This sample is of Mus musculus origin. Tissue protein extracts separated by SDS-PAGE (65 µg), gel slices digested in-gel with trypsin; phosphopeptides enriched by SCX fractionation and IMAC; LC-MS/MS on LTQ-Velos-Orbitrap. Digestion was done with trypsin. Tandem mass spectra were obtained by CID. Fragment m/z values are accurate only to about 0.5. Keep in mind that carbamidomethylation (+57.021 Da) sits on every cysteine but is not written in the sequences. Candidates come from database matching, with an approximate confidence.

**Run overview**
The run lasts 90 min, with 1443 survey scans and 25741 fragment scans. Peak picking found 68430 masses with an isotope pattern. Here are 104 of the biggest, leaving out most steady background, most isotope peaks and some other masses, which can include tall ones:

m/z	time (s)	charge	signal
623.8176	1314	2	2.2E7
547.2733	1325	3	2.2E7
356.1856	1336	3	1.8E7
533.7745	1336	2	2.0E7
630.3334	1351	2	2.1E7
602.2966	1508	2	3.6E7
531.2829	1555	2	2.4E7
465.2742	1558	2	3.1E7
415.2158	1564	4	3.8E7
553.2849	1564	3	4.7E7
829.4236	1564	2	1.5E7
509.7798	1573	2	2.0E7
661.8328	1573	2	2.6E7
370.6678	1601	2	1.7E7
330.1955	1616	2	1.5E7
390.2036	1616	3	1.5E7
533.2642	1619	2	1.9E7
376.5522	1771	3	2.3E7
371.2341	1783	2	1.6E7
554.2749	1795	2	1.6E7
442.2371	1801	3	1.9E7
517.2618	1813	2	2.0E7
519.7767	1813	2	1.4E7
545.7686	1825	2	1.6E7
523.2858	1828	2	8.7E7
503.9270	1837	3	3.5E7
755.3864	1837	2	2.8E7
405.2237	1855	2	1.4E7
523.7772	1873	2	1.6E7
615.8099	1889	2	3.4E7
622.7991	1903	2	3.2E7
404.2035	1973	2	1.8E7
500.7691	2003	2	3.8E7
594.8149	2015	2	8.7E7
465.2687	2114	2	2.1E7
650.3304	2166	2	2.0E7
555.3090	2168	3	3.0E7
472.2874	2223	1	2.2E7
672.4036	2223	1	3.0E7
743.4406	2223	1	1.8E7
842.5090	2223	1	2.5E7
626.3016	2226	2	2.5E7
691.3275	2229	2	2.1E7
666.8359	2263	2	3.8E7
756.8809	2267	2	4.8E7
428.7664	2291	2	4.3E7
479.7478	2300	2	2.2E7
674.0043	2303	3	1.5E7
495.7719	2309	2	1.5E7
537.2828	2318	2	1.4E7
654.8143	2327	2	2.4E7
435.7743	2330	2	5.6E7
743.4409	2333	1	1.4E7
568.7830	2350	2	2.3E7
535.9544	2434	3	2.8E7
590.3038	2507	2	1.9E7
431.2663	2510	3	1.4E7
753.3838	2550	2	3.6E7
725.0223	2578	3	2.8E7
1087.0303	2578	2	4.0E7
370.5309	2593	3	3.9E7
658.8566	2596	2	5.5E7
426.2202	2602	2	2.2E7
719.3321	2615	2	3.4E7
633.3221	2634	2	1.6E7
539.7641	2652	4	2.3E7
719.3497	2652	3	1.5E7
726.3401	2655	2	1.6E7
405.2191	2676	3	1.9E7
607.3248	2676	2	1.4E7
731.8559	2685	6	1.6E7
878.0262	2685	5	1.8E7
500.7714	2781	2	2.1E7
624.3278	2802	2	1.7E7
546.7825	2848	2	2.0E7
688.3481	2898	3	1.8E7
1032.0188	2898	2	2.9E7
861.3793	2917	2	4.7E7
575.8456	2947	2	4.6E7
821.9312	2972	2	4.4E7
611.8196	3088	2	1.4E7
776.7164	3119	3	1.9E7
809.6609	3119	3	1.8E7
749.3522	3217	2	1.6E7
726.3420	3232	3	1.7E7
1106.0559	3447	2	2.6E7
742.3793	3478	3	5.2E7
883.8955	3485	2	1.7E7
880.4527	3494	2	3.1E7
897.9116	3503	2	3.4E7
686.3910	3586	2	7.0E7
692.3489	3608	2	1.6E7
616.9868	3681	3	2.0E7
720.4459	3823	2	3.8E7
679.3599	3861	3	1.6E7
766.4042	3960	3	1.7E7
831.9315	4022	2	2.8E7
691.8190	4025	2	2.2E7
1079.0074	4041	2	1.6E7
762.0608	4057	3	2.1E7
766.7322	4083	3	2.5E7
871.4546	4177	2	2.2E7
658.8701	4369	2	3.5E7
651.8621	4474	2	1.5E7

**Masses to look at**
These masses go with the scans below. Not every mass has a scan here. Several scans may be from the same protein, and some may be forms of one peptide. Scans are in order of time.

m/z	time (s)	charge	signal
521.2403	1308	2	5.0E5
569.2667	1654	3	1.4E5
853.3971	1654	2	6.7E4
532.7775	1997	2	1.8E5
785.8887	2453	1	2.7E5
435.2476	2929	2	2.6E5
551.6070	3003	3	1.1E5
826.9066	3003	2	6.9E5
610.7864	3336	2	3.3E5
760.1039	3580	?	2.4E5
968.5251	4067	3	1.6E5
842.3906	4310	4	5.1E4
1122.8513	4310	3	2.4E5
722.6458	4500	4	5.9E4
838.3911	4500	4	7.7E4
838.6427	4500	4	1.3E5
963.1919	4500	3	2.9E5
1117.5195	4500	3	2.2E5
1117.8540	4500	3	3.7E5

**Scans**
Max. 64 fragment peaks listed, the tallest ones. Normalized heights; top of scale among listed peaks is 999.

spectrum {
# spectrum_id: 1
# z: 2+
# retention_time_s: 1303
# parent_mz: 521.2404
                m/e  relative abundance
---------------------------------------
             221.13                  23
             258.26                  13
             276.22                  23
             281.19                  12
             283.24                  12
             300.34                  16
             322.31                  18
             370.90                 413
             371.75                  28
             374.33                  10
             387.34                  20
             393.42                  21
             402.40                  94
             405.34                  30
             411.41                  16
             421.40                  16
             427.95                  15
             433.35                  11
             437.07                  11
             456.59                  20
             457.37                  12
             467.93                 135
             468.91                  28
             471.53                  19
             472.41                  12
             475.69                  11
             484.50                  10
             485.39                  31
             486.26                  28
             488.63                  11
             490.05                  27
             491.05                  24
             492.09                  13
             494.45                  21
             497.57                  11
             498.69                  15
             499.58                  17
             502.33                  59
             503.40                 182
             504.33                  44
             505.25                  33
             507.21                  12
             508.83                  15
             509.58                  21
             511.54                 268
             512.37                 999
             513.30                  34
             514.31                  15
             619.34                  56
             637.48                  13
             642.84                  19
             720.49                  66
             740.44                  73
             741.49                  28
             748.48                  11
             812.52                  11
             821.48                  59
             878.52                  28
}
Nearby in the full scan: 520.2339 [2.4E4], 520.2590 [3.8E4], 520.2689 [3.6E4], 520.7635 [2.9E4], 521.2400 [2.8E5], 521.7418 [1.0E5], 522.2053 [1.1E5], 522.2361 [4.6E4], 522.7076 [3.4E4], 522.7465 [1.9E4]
Leading candidate: YGTTVDEEK (99%)
Peaks accounted for:
- 221.13: b2
- 276.22: y2
- 402.40: y7-H2O²⁺
- 502.33: y4-H2O
- 503.40: y4-NH3
- 512.37: precursor-H2O²⁺
- 720.49: y6
- 821.48: y7
- 878.52: y8

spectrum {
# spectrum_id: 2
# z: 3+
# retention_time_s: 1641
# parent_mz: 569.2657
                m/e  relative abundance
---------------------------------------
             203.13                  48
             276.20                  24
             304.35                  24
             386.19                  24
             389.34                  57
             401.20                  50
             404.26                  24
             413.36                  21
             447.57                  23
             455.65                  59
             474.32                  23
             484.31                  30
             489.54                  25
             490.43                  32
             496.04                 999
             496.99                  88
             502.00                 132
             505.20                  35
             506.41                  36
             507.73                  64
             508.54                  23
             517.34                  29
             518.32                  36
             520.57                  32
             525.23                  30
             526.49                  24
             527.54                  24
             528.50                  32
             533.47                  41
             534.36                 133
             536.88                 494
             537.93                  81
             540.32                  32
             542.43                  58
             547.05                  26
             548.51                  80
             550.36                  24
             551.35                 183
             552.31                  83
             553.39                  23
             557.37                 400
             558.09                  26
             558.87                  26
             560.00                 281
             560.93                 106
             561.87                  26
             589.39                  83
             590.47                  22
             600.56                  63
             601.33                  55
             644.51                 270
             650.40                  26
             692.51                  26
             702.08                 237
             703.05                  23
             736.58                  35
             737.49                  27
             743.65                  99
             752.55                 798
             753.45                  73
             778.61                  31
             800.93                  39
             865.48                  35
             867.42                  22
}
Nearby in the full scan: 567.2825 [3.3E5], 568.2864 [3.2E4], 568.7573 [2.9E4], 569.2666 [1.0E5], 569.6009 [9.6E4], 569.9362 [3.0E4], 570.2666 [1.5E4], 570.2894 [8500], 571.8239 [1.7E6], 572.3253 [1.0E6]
Leading candidate: SDTDSSVHVQVETSSK (99%)
Peaks accounted for:
- 203.13: b2
- 404.26: y4-H2O
- 496.04: y14-H2O³⁺
- 502.00: y14³⁺
- 534.36: y5-NH3 or y15-H2O³⁺
- 551.35: y5
- 552.31: y5 M+1
- 557.37: y10²⁺
- 644.51: y12²⁺
- 650.40: y6
- 702.08: y13²⁺
- 743.65: y14-H2O²⁺
- 752.55: y14²⁺

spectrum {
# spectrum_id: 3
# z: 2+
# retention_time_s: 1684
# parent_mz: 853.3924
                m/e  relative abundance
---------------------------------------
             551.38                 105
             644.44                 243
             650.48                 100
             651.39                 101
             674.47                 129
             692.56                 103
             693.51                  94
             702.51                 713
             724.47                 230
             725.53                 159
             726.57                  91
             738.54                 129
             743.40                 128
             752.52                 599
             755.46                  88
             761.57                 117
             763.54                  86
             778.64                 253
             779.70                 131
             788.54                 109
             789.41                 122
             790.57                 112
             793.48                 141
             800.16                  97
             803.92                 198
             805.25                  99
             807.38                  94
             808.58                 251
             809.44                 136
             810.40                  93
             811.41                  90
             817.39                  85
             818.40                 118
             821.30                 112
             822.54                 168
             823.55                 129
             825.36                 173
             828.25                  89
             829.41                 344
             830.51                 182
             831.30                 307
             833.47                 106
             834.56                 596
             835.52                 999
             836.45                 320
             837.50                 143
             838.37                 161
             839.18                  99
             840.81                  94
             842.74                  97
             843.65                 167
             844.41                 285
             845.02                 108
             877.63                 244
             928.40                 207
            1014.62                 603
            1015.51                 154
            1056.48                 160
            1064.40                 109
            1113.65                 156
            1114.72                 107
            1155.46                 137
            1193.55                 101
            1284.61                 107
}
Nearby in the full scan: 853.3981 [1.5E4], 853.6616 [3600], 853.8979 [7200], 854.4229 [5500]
The same neutral mass as scan 2, at another charge. Shared peaks include that scan's y5, y6, y12²⁺ and y14²⁺.
Leading candidate: SDTDSSVHVQVETSSK (90%)
Peaks accounted for:
- 551.38: y5
- 644.44: y12²⁺
- 650.48: y6
- 674.47: b7-H2O
- 752.52: y14²⁺
- 778.64: y7
- 779.70: y7 M+1
- 829.41: b8
- 830.51: b8 M+1
- 844.41: precursor-H2O²⁺
- 877.63: y8
- 928.40: b9
- 1014.62: y9
- 1015.51: y9 M+1
- 1056.48: b10
- 1113.65: y10
- 1114.72: y10 M+1
- 1155.46: b11
- 1284.61: b12

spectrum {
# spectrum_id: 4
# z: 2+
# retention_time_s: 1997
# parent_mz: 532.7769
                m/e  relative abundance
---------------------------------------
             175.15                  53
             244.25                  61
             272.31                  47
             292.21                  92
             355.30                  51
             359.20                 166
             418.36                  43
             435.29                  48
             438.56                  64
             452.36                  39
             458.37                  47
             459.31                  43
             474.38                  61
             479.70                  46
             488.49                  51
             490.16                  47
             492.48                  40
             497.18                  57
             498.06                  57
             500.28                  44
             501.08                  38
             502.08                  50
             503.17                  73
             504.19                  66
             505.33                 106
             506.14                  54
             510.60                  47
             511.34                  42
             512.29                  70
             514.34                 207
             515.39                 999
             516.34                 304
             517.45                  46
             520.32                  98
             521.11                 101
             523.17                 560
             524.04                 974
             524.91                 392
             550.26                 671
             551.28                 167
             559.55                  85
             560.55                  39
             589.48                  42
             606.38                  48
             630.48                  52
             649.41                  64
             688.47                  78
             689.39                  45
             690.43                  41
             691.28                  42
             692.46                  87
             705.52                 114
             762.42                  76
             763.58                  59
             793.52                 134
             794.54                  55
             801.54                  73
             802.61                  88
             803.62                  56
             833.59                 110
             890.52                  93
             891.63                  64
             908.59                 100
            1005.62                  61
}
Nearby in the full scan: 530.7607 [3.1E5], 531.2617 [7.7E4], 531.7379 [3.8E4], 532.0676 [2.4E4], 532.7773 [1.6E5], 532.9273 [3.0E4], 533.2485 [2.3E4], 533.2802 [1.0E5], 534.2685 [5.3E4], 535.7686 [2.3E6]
Leading candidate: RDYDVLAGR (99%)
Peaks accounted for:
- 175.15: y1
- 244.25: a2
- 272.31: b2
- 418.36: b3-NH3
- 435.29: b3
- 515.39: y5
- 516.34: y5 M+1
- 524.04: precursor-H2O²⁺
- 550.26: b4
- 551.28: b4 M+1
- 630.48: y6
- 649.41: b5
- 762.42: b6
- 793.52: y7
- 794.54: y7 M+1
- 833.59: b7
- 890.52: b8
- 891.63: b8 M+1
- 908.59: y8

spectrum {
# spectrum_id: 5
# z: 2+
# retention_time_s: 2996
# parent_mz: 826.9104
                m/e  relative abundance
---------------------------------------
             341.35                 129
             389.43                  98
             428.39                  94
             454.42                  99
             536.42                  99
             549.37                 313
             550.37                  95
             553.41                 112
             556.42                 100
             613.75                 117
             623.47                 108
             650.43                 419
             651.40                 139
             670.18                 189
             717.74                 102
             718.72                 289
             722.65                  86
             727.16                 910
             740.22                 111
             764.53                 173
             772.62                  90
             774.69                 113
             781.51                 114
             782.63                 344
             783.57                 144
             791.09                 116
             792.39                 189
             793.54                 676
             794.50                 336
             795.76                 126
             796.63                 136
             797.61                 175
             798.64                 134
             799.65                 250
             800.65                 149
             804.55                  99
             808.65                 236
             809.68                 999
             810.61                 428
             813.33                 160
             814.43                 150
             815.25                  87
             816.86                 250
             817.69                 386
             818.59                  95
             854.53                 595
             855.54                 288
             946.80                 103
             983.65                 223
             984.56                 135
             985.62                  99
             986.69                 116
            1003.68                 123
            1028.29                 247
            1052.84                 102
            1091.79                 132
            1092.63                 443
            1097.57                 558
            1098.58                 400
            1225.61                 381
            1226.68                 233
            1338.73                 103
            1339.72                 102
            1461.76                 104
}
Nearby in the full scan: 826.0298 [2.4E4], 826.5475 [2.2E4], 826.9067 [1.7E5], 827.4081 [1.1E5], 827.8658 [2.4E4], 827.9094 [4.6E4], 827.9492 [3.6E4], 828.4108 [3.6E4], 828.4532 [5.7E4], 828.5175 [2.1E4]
Leading candidate: TVNLQNEGFTCTIR (99%)
Peaks accounted for:
- 389.43: y3
- 428.39: b4
- 549.37: y4
- 550.37: y4 M+1
- 556.42: b5
- 650.43: y5
- 651.40: y5 M+1
- 670.18: y11²⁺
- 727.16: y12²⁺
- 781.51: b7-H2O
- 797.61: y6
- 817.69: precursor-H2O²⁺
- 854.53: y7
- 855.54: y7 M+1
- 983.65: y8
- 984.56: y8 M+1
- 1003.68: b9
- 1097.57: y9
- 1098.58: y9 M+1
- 1225.61: y10
- 1226.68: y10 M+1
- 1338.73: y11
- 1339.72: y11 M+1
- 1461.76: b13-NH3

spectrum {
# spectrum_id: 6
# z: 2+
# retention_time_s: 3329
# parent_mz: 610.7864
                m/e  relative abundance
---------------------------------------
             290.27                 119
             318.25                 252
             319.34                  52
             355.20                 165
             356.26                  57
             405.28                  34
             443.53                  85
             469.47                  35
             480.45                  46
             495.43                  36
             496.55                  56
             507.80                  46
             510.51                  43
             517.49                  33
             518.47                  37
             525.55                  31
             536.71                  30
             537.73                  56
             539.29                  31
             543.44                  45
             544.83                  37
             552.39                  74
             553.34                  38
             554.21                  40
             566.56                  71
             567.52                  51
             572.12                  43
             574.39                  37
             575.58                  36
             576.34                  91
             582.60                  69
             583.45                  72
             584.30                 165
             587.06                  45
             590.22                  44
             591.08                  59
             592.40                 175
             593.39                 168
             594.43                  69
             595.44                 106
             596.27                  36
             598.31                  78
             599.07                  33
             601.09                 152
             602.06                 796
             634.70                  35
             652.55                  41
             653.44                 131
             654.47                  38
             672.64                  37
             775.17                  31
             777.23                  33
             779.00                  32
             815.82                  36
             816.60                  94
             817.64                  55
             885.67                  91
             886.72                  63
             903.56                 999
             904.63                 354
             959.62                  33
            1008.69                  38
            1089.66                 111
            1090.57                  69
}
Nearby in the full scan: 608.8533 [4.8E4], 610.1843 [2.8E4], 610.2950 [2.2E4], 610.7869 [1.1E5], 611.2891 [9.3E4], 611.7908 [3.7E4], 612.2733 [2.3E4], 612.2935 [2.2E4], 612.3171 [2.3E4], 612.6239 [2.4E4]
Leading candidate: MWSYTYLEK (98%)
Peaks accounted for:
- 290.27: a2
- 318.25: b2
- 405.28: b3
- 443.53: y7-H2O²⁺
- 552.39: y4
- 602.06: precursor-H2O²⁺
- 653.44: y5
- 654.47: y5 M+1
- 816.60: y6
- 817.64: y6 M+1
- 903.56: y7
- 904.63: y7 M+1
- 1089.66: y8
- 1090.57: y8 M+1

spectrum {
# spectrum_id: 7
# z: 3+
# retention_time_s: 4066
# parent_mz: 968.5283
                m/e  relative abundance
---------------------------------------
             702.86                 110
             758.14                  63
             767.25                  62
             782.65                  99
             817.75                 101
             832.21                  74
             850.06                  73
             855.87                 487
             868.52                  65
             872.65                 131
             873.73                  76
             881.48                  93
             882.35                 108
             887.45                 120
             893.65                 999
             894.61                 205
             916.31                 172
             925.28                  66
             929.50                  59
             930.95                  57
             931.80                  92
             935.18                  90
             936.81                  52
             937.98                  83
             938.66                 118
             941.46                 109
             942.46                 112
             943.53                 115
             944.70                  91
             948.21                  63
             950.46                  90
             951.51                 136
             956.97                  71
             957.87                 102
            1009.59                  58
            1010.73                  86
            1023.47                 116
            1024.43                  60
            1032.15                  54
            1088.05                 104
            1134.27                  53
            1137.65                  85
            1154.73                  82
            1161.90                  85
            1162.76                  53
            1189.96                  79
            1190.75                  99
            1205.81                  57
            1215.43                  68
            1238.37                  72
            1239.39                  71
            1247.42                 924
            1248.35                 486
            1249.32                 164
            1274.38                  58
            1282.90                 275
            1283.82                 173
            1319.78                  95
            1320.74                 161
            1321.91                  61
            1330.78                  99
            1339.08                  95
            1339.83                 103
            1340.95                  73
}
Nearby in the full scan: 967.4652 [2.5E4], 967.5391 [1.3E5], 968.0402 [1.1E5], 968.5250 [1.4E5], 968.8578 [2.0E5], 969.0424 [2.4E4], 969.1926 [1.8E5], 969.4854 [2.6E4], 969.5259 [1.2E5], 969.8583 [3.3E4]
Leading candidate: LLLAN[Deamidated]GM[Oxidation]EVALQTEPHLLAGTVNPTVGK (45%); else LLLANGM[Oxidation]EVALQTEPHLLAGTVN[Deamidated]PTVGK (15%); else LLLANGM[Oxidation]EVALQ[Deamidated]TEPHLLAGTVNPTVGK (10%); else LLLANGM[Oxidation]EVALQTEPHLLAGTVNPTVGK via the M+1 peak (10%); else another sequence or form (20%)
Peaks accounted for (best match):
- 702.86: y14²⁺
- 817.75: y16²⁺
- 855.87: y25³⁺
- 872.65: y9 or y17-H2O²⁺
- 881.48: y17²⁺
- 937.98: y18²⁺
- 941.46: b9-NH3
- 943.53: y10
- 1023.47: y20²⁺
- 1088.05: y21²⁺
- 1247.42: y24²⁺
- 1282.90: y25²⁺
- 1339.08: y26²⁺

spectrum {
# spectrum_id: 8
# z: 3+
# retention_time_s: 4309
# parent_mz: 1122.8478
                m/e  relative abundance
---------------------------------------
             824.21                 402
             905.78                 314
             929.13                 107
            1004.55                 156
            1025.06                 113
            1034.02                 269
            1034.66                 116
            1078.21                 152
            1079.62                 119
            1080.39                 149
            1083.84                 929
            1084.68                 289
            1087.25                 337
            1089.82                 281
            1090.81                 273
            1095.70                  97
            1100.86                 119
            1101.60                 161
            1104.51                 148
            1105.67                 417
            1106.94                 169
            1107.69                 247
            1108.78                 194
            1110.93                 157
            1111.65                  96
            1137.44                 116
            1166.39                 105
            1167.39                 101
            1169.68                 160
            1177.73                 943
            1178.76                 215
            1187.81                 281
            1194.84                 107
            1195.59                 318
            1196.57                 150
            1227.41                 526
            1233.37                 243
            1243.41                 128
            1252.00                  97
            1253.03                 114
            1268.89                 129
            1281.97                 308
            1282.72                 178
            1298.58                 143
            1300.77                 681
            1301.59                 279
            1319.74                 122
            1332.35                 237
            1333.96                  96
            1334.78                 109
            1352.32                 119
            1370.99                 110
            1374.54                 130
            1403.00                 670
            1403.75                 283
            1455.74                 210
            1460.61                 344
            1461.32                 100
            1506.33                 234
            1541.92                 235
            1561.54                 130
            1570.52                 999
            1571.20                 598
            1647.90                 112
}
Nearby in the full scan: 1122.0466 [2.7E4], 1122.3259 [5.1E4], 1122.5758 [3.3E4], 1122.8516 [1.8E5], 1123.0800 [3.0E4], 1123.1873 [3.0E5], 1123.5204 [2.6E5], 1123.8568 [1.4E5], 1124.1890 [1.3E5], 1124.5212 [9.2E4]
Leading candidate: VQGYDGFFVTSVEQYPELSDSANNIHFM[Oxidation]R (90%)
Peaks accounted for:
- 824.21: y14²⁺
- 905.78: y15²⁺
- 1034.02: y17²⁺
- 1083.84: y18²⁺
- 1105.67: y9
- 1177.73: y20²⁺
- 1227.41: y21²⁺
- 1300.77: y22²⁺ or b12
- 1374.54: y23²⁺
- 1403.00: y24²⁺
- 1460.61: y25²⁺
- 1541.92: y26²⁺
- 1570.52: y27²⁺

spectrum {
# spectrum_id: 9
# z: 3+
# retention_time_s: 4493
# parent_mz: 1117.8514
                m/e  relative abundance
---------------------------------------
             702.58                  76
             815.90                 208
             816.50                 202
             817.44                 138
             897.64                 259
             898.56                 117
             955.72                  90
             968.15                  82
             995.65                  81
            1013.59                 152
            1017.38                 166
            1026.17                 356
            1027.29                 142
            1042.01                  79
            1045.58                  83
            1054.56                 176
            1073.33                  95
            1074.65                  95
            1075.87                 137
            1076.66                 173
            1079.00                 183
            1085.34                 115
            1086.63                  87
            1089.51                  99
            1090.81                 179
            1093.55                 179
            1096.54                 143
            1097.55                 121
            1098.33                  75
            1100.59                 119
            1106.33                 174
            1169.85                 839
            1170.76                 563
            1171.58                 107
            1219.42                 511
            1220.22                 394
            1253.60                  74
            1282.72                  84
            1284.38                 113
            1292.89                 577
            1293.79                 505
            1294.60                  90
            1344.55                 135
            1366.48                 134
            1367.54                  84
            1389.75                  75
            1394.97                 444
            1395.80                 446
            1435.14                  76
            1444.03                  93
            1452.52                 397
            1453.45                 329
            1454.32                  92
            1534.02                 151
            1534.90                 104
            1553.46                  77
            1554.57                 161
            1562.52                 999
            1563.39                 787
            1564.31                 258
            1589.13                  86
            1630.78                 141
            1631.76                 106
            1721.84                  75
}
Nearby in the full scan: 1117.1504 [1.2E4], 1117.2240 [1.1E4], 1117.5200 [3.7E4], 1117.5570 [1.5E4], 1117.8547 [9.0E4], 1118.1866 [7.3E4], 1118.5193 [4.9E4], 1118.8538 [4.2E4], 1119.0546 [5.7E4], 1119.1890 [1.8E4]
Against scan 8, the neutral mass is about 14.99 Da lighter. Moved by the same mass, divided by the ion's charge: scan 8's y17²⁺ to 1026.17, y18²⁺ to 1075.87, y20²⁺ to 1169.85, y21²⁺ to 1219.42.
Leading candidate: VQGYDGFFVTSVEQ[Deamidated]YPELSDSANNIHFMR (70%); else VQGYDGFFVTSVEQYPELSDSAN[Deamidated]NIHFMR (10%); else another sequence or form (20%)
The peaks do not settle the modification site.
Peaks accounted for (best match):
- 815.90: y14²⁺
- 897.64: y15²⁺
- 1013.59: b9
- 1026.17: y17²⁺
- 1074.65: b19²⁺
- 1075.87: y18²⁺
- 1089.51: y9
- 1096.54: b10-H2O
- 1097.55: b10-H2O M+1
- 1169.85: y20²⁺
- 1219.42: y21²⁺
- 1292.89: y22²⁺
- 1394.97: y24²⁺
- 1452.52: y25²⁺
- 1562.52: y27²⁺
- 1589.13: b28²⁺
- 1630.78: y14
- 1631.76: y14 M+1
- 1721.84: b15

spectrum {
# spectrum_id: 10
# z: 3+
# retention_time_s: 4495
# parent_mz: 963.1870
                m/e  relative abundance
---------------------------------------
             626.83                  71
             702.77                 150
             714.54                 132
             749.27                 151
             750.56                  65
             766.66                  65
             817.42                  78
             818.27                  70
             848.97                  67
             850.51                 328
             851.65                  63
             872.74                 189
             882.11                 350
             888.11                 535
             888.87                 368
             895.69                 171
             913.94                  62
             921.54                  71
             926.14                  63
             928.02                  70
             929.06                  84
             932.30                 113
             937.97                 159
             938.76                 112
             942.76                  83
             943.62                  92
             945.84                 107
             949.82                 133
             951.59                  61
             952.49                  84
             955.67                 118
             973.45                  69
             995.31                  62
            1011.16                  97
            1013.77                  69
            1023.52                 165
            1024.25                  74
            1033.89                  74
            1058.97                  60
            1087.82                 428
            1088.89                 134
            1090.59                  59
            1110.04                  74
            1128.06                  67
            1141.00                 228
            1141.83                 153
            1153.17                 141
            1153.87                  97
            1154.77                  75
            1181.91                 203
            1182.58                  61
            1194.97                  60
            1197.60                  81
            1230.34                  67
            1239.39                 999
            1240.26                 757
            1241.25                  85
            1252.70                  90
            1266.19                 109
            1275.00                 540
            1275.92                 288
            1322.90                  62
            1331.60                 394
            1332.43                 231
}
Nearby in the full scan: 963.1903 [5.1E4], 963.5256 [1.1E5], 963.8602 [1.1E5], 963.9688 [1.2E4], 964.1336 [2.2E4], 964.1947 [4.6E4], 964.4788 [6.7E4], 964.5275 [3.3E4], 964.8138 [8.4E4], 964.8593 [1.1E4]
Leading candidate: LLLAN[Deamidated]GMEVALQTEPHLLAGTVNPTVGK (90%)
Peaks accounted for:
- 702.77: y14²⁺
- 714.54: y7 or b7
- 850.51: y25³⁺
- 872.74: y9
- 888.11: y26³⁺
- 937.97: y18²⁺
- 942.76: b9
- 943.62: y10
- 1013.77: b10
- 1023.52: y20²⁺
- 1087.82: y21²⁺ or b21²⁺
- 1153.17: y22²⁺
- 1181.91: y23²⁺
- 1239.39: y24²⁺
- 1275.00: y25²⁺
- 1331.60: y26²⁺

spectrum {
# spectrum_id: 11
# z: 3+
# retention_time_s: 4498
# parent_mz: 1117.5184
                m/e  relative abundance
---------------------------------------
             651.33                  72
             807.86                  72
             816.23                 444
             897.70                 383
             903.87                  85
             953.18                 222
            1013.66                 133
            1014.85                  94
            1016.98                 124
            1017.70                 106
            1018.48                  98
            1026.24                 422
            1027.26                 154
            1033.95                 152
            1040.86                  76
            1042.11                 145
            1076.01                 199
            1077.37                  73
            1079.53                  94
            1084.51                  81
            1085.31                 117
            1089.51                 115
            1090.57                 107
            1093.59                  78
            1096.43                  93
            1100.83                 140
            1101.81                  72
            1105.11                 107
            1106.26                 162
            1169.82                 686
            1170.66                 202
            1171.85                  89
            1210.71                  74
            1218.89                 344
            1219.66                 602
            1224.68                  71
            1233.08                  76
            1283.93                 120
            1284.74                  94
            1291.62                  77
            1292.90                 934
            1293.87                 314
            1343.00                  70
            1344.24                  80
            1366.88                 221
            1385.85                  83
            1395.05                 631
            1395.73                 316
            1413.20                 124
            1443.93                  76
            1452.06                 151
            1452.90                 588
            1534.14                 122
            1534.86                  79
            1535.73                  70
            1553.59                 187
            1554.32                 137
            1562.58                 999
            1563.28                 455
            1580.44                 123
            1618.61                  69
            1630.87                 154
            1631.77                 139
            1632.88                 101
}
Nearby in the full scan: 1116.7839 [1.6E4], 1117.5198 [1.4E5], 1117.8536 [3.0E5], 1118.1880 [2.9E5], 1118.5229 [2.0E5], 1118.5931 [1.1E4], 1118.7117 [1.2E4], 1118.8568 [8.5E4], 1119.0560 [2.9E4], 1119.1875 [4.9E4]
Relative to scan 8, the neutral mass is about 15.99 Da lighter. Moved by the same mass, divided by the ion's charge: scan 8's y9 to 1089.51, y14²⁺ to 816.23, y15²⁺ to 897.70, y17²⁺ to 1026.24, y20²⁺ to 1169.82.
Leading candidate: VQGYDGFFVTSVEQYPELSDSANNIHFMR (90%)
Peaks accounted for:
- 816.23: y14²⁺
- 897.70: y15²⁺
- 1013.66: b9
- 1014.85: b9 M+1
- 1016.98: y17-H2O²⁺ or y26-H2O³⁺
- 1026.24: y17²⁺
- 1042.11: y27³⁺
- 1089.51: y9
- 1096.43: b10-H2O
- 1169.82: y20²⁺
- 1218.89: y21²⁺
- 1291.62: y11
- 1292.90: y22²⁺
- 1385.85: y24-H2O²⁺
- 1395.05: y24²⁺
- 1452.06: y25²⁺
- 1534.14: y26²⁺
- 1562.58: y27²⁺
- 1630.87: y14
- 1631.77: y14 M+1

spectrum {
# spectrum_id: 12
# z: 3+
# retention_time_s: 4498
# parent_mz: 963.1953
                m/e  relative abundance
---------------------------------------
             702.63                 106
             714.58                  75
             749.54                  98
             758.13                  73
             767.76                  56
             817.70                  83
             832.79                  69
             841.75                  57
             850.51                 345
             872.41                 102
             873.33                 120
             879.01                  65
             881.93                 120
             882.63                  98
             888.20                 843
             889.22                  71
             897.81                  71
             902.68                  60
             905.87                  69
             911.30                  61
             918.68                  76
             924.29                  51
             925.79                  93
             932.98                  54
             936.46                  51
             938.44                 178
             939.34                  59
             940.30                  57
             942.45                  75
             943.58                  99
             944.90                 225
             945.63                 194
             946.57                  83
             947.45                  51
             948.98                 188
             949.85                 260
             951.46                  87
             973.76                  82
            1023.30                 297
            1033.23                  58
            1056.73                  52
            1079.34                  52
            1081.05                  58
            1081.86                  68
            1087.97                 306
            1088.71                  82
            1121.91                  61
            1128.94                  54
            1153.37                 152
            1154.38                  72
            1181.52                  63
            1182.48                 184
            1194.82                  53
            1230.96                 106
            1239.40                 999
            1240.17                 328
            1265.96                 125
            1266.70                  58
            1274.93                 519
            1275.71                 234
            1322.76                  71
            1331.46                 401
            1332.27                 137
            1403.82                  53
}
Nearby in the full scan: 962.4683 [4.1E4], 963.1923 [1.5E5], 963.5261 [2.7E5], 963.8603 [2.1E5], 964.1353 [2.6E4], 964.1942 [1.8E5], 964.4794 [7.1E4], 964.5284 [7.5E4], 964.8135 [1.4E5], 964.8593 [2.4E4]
Same precursor as scan 10 and at about the same time. Shared peaks include scan 10's y18²⁺, y20²⁺, y22²⁺, y24²⁺, y25²⁺, y25³⁺, y26²⁺ and y26³⁺.
Leading candidate: LLLAN[Deamidated]GMEVALQTEPHLLAGTVNPTVGK (50%); else LLLANGMEVALQ[Deamidated]TEPHLLAGTVNPTVGK (20%); else another sequence or form (30%)
The peaks do not settle the modification site.
Peaks accounted for (best match):
- 702.63: y14²⁺
- 817.70: y16²⁺
- 850.51: y25³⁺
- 872.41: y9
- 881.93: y17²⁺ or y26-H2O³⁺
- 888.20: y26³⁺
- 925.79: y27³⁺
- 938.44: y18²⁺
- 942.45: b9
- 943.58: y10
- 973.76: y19²⁺
- 1023.30: y20²⁺
- 1056.73: y11
- 1087.97: y21²⁺ or b21²⁺
- 1153.37: y22²⁺
- 1239.40: y24²⁺
- 1274.93: y25²⁺
- 1331.46: y26²⁺
- 1403.82: y14

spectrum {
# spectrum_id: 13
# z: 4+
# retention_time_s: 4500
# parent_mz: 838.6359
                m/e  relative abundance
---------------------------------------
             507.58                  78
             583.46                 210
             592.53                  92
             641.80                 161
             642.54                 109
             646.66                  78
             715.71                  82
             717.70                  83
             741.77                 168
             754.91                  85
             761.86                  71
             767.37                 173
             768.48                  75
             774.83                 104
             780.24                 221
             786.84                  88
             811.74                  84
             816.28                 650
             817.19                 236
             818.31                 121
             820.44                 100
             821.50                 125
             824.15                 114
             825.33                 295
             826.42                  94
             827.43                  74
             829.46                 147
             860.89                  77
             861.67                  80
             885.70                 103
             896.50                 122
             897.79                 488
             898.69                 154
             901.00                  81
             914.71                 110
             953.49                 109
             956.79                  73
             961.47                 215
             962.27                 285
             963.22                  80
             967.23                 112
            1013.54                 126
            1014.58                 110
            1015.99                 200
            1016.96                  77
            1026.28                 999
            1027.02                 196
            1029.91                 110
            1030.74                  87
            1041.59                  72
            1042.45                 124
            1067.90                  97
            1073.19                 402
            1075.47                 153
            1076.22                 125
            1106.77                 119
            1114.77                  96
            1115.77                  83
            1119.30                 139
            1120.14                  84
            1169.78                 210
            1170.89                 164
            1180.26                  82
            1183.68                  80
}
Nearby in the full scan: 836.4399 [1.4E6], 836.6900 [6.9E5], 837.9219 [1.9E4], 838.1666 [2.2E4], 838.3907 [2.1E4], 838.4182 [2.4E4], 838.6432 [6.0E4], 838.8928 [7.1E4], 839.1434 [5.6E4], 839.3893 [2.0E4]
Leading candidate: VQGYDGFFVTSVEQYPELSDSANN[Deamidated]IHFMR (40%); else VQGYDGFFVTSVEQYPELSDSAN[Deamidated]NIHFMR (40%); else another sequence or form (20%)
The peaks do not settle the modification site.
Peaks accounted for (best match):
- 646.66: y11²⁺
- 767.37: b7
- 768.48: b7 M+1
- 816.28: y14²⁺
- 860.89: b15²⁺
- 897.79: y15²⁺
- 962.27: y16²⁺
- 1013.54: b9
- 1026.28: y17²⁺

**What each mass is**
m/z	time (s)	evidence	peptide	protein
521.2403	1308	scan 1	YGTTVDEEK	Tenm4
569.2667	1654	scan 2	SDTDSSVHVQVETSSK	Tenm4
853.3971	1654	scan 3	SDTDSSVHVQVETSSK	Tenm4
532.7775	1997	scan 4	RDYDVLAGR	Tenm4 (or a close relative)
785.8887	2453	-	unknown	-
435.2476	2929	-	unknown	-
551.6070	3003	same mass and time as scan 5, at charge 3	TVNLQNEGFTCTIR	Tenm4
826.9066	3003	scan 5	TVNLQNEGFTCTIR	Tenm4
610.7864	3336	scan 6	MWSYTYLEK	Tenm4
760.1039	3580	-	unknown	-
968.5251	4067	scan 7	LLLAN[Deamidated]GM[Oxidation]EVALQTEPHLLAGTVNPTVGK (only a guess)	Tenm4, if the peptide is right
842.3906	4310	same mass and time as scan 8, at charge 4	VQGYDGFFVTSVEQYPELSDSANNIHFM[Oxidation]R	Tenm4
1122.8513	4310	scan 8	VQGYDGFFVTSVEQYPELSDSANNIHFM[Oxidation]R	Tenm4
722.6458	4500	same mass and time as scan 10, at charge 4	LLLAN[Deamidated]GMEVALQTEPHLLAGTVNPTVGK	Tenm4
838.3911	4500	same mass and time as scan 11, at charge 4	VQGYDGFFVTSVEQYPELSDSANNIHFMR	Tenm4
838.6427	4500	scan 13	VQGYDGFFVTSVEQYPELSDSANN[Deamidated]IHFMR (only a guess)	Tenm4, if the peptide is right
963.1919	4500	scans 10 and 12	LLLAN[Deamidated]GMEVALQTEPHLLAGTVNPTVGK	Tenm4
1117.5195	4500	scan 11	VQGYDGFFVTSVEQYPELSDSANNIHFMR	Tenm4
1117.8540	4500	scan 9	VQGYDGFFVTSVEQ[Deamidated]YPELSDSANNIHFMR (uncertain)	Tenm4, if the peptide is right

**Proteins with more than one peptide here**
- Scans 1, 2, 3, 4, 5, 6, 8, 10 and 11: 7 peptides of Teneurin-4 (Tenm4, Q3UHK6). These scans cover residues 1720-1735, 1772-1799, 1925-1933, 2045-2058, 2421-2429, 2681-2689 and 2736-2764 of its 2771 residues. 1 of the peptides could also come from a close relative. Scans 7, 9, 12 and 13 may belong here too.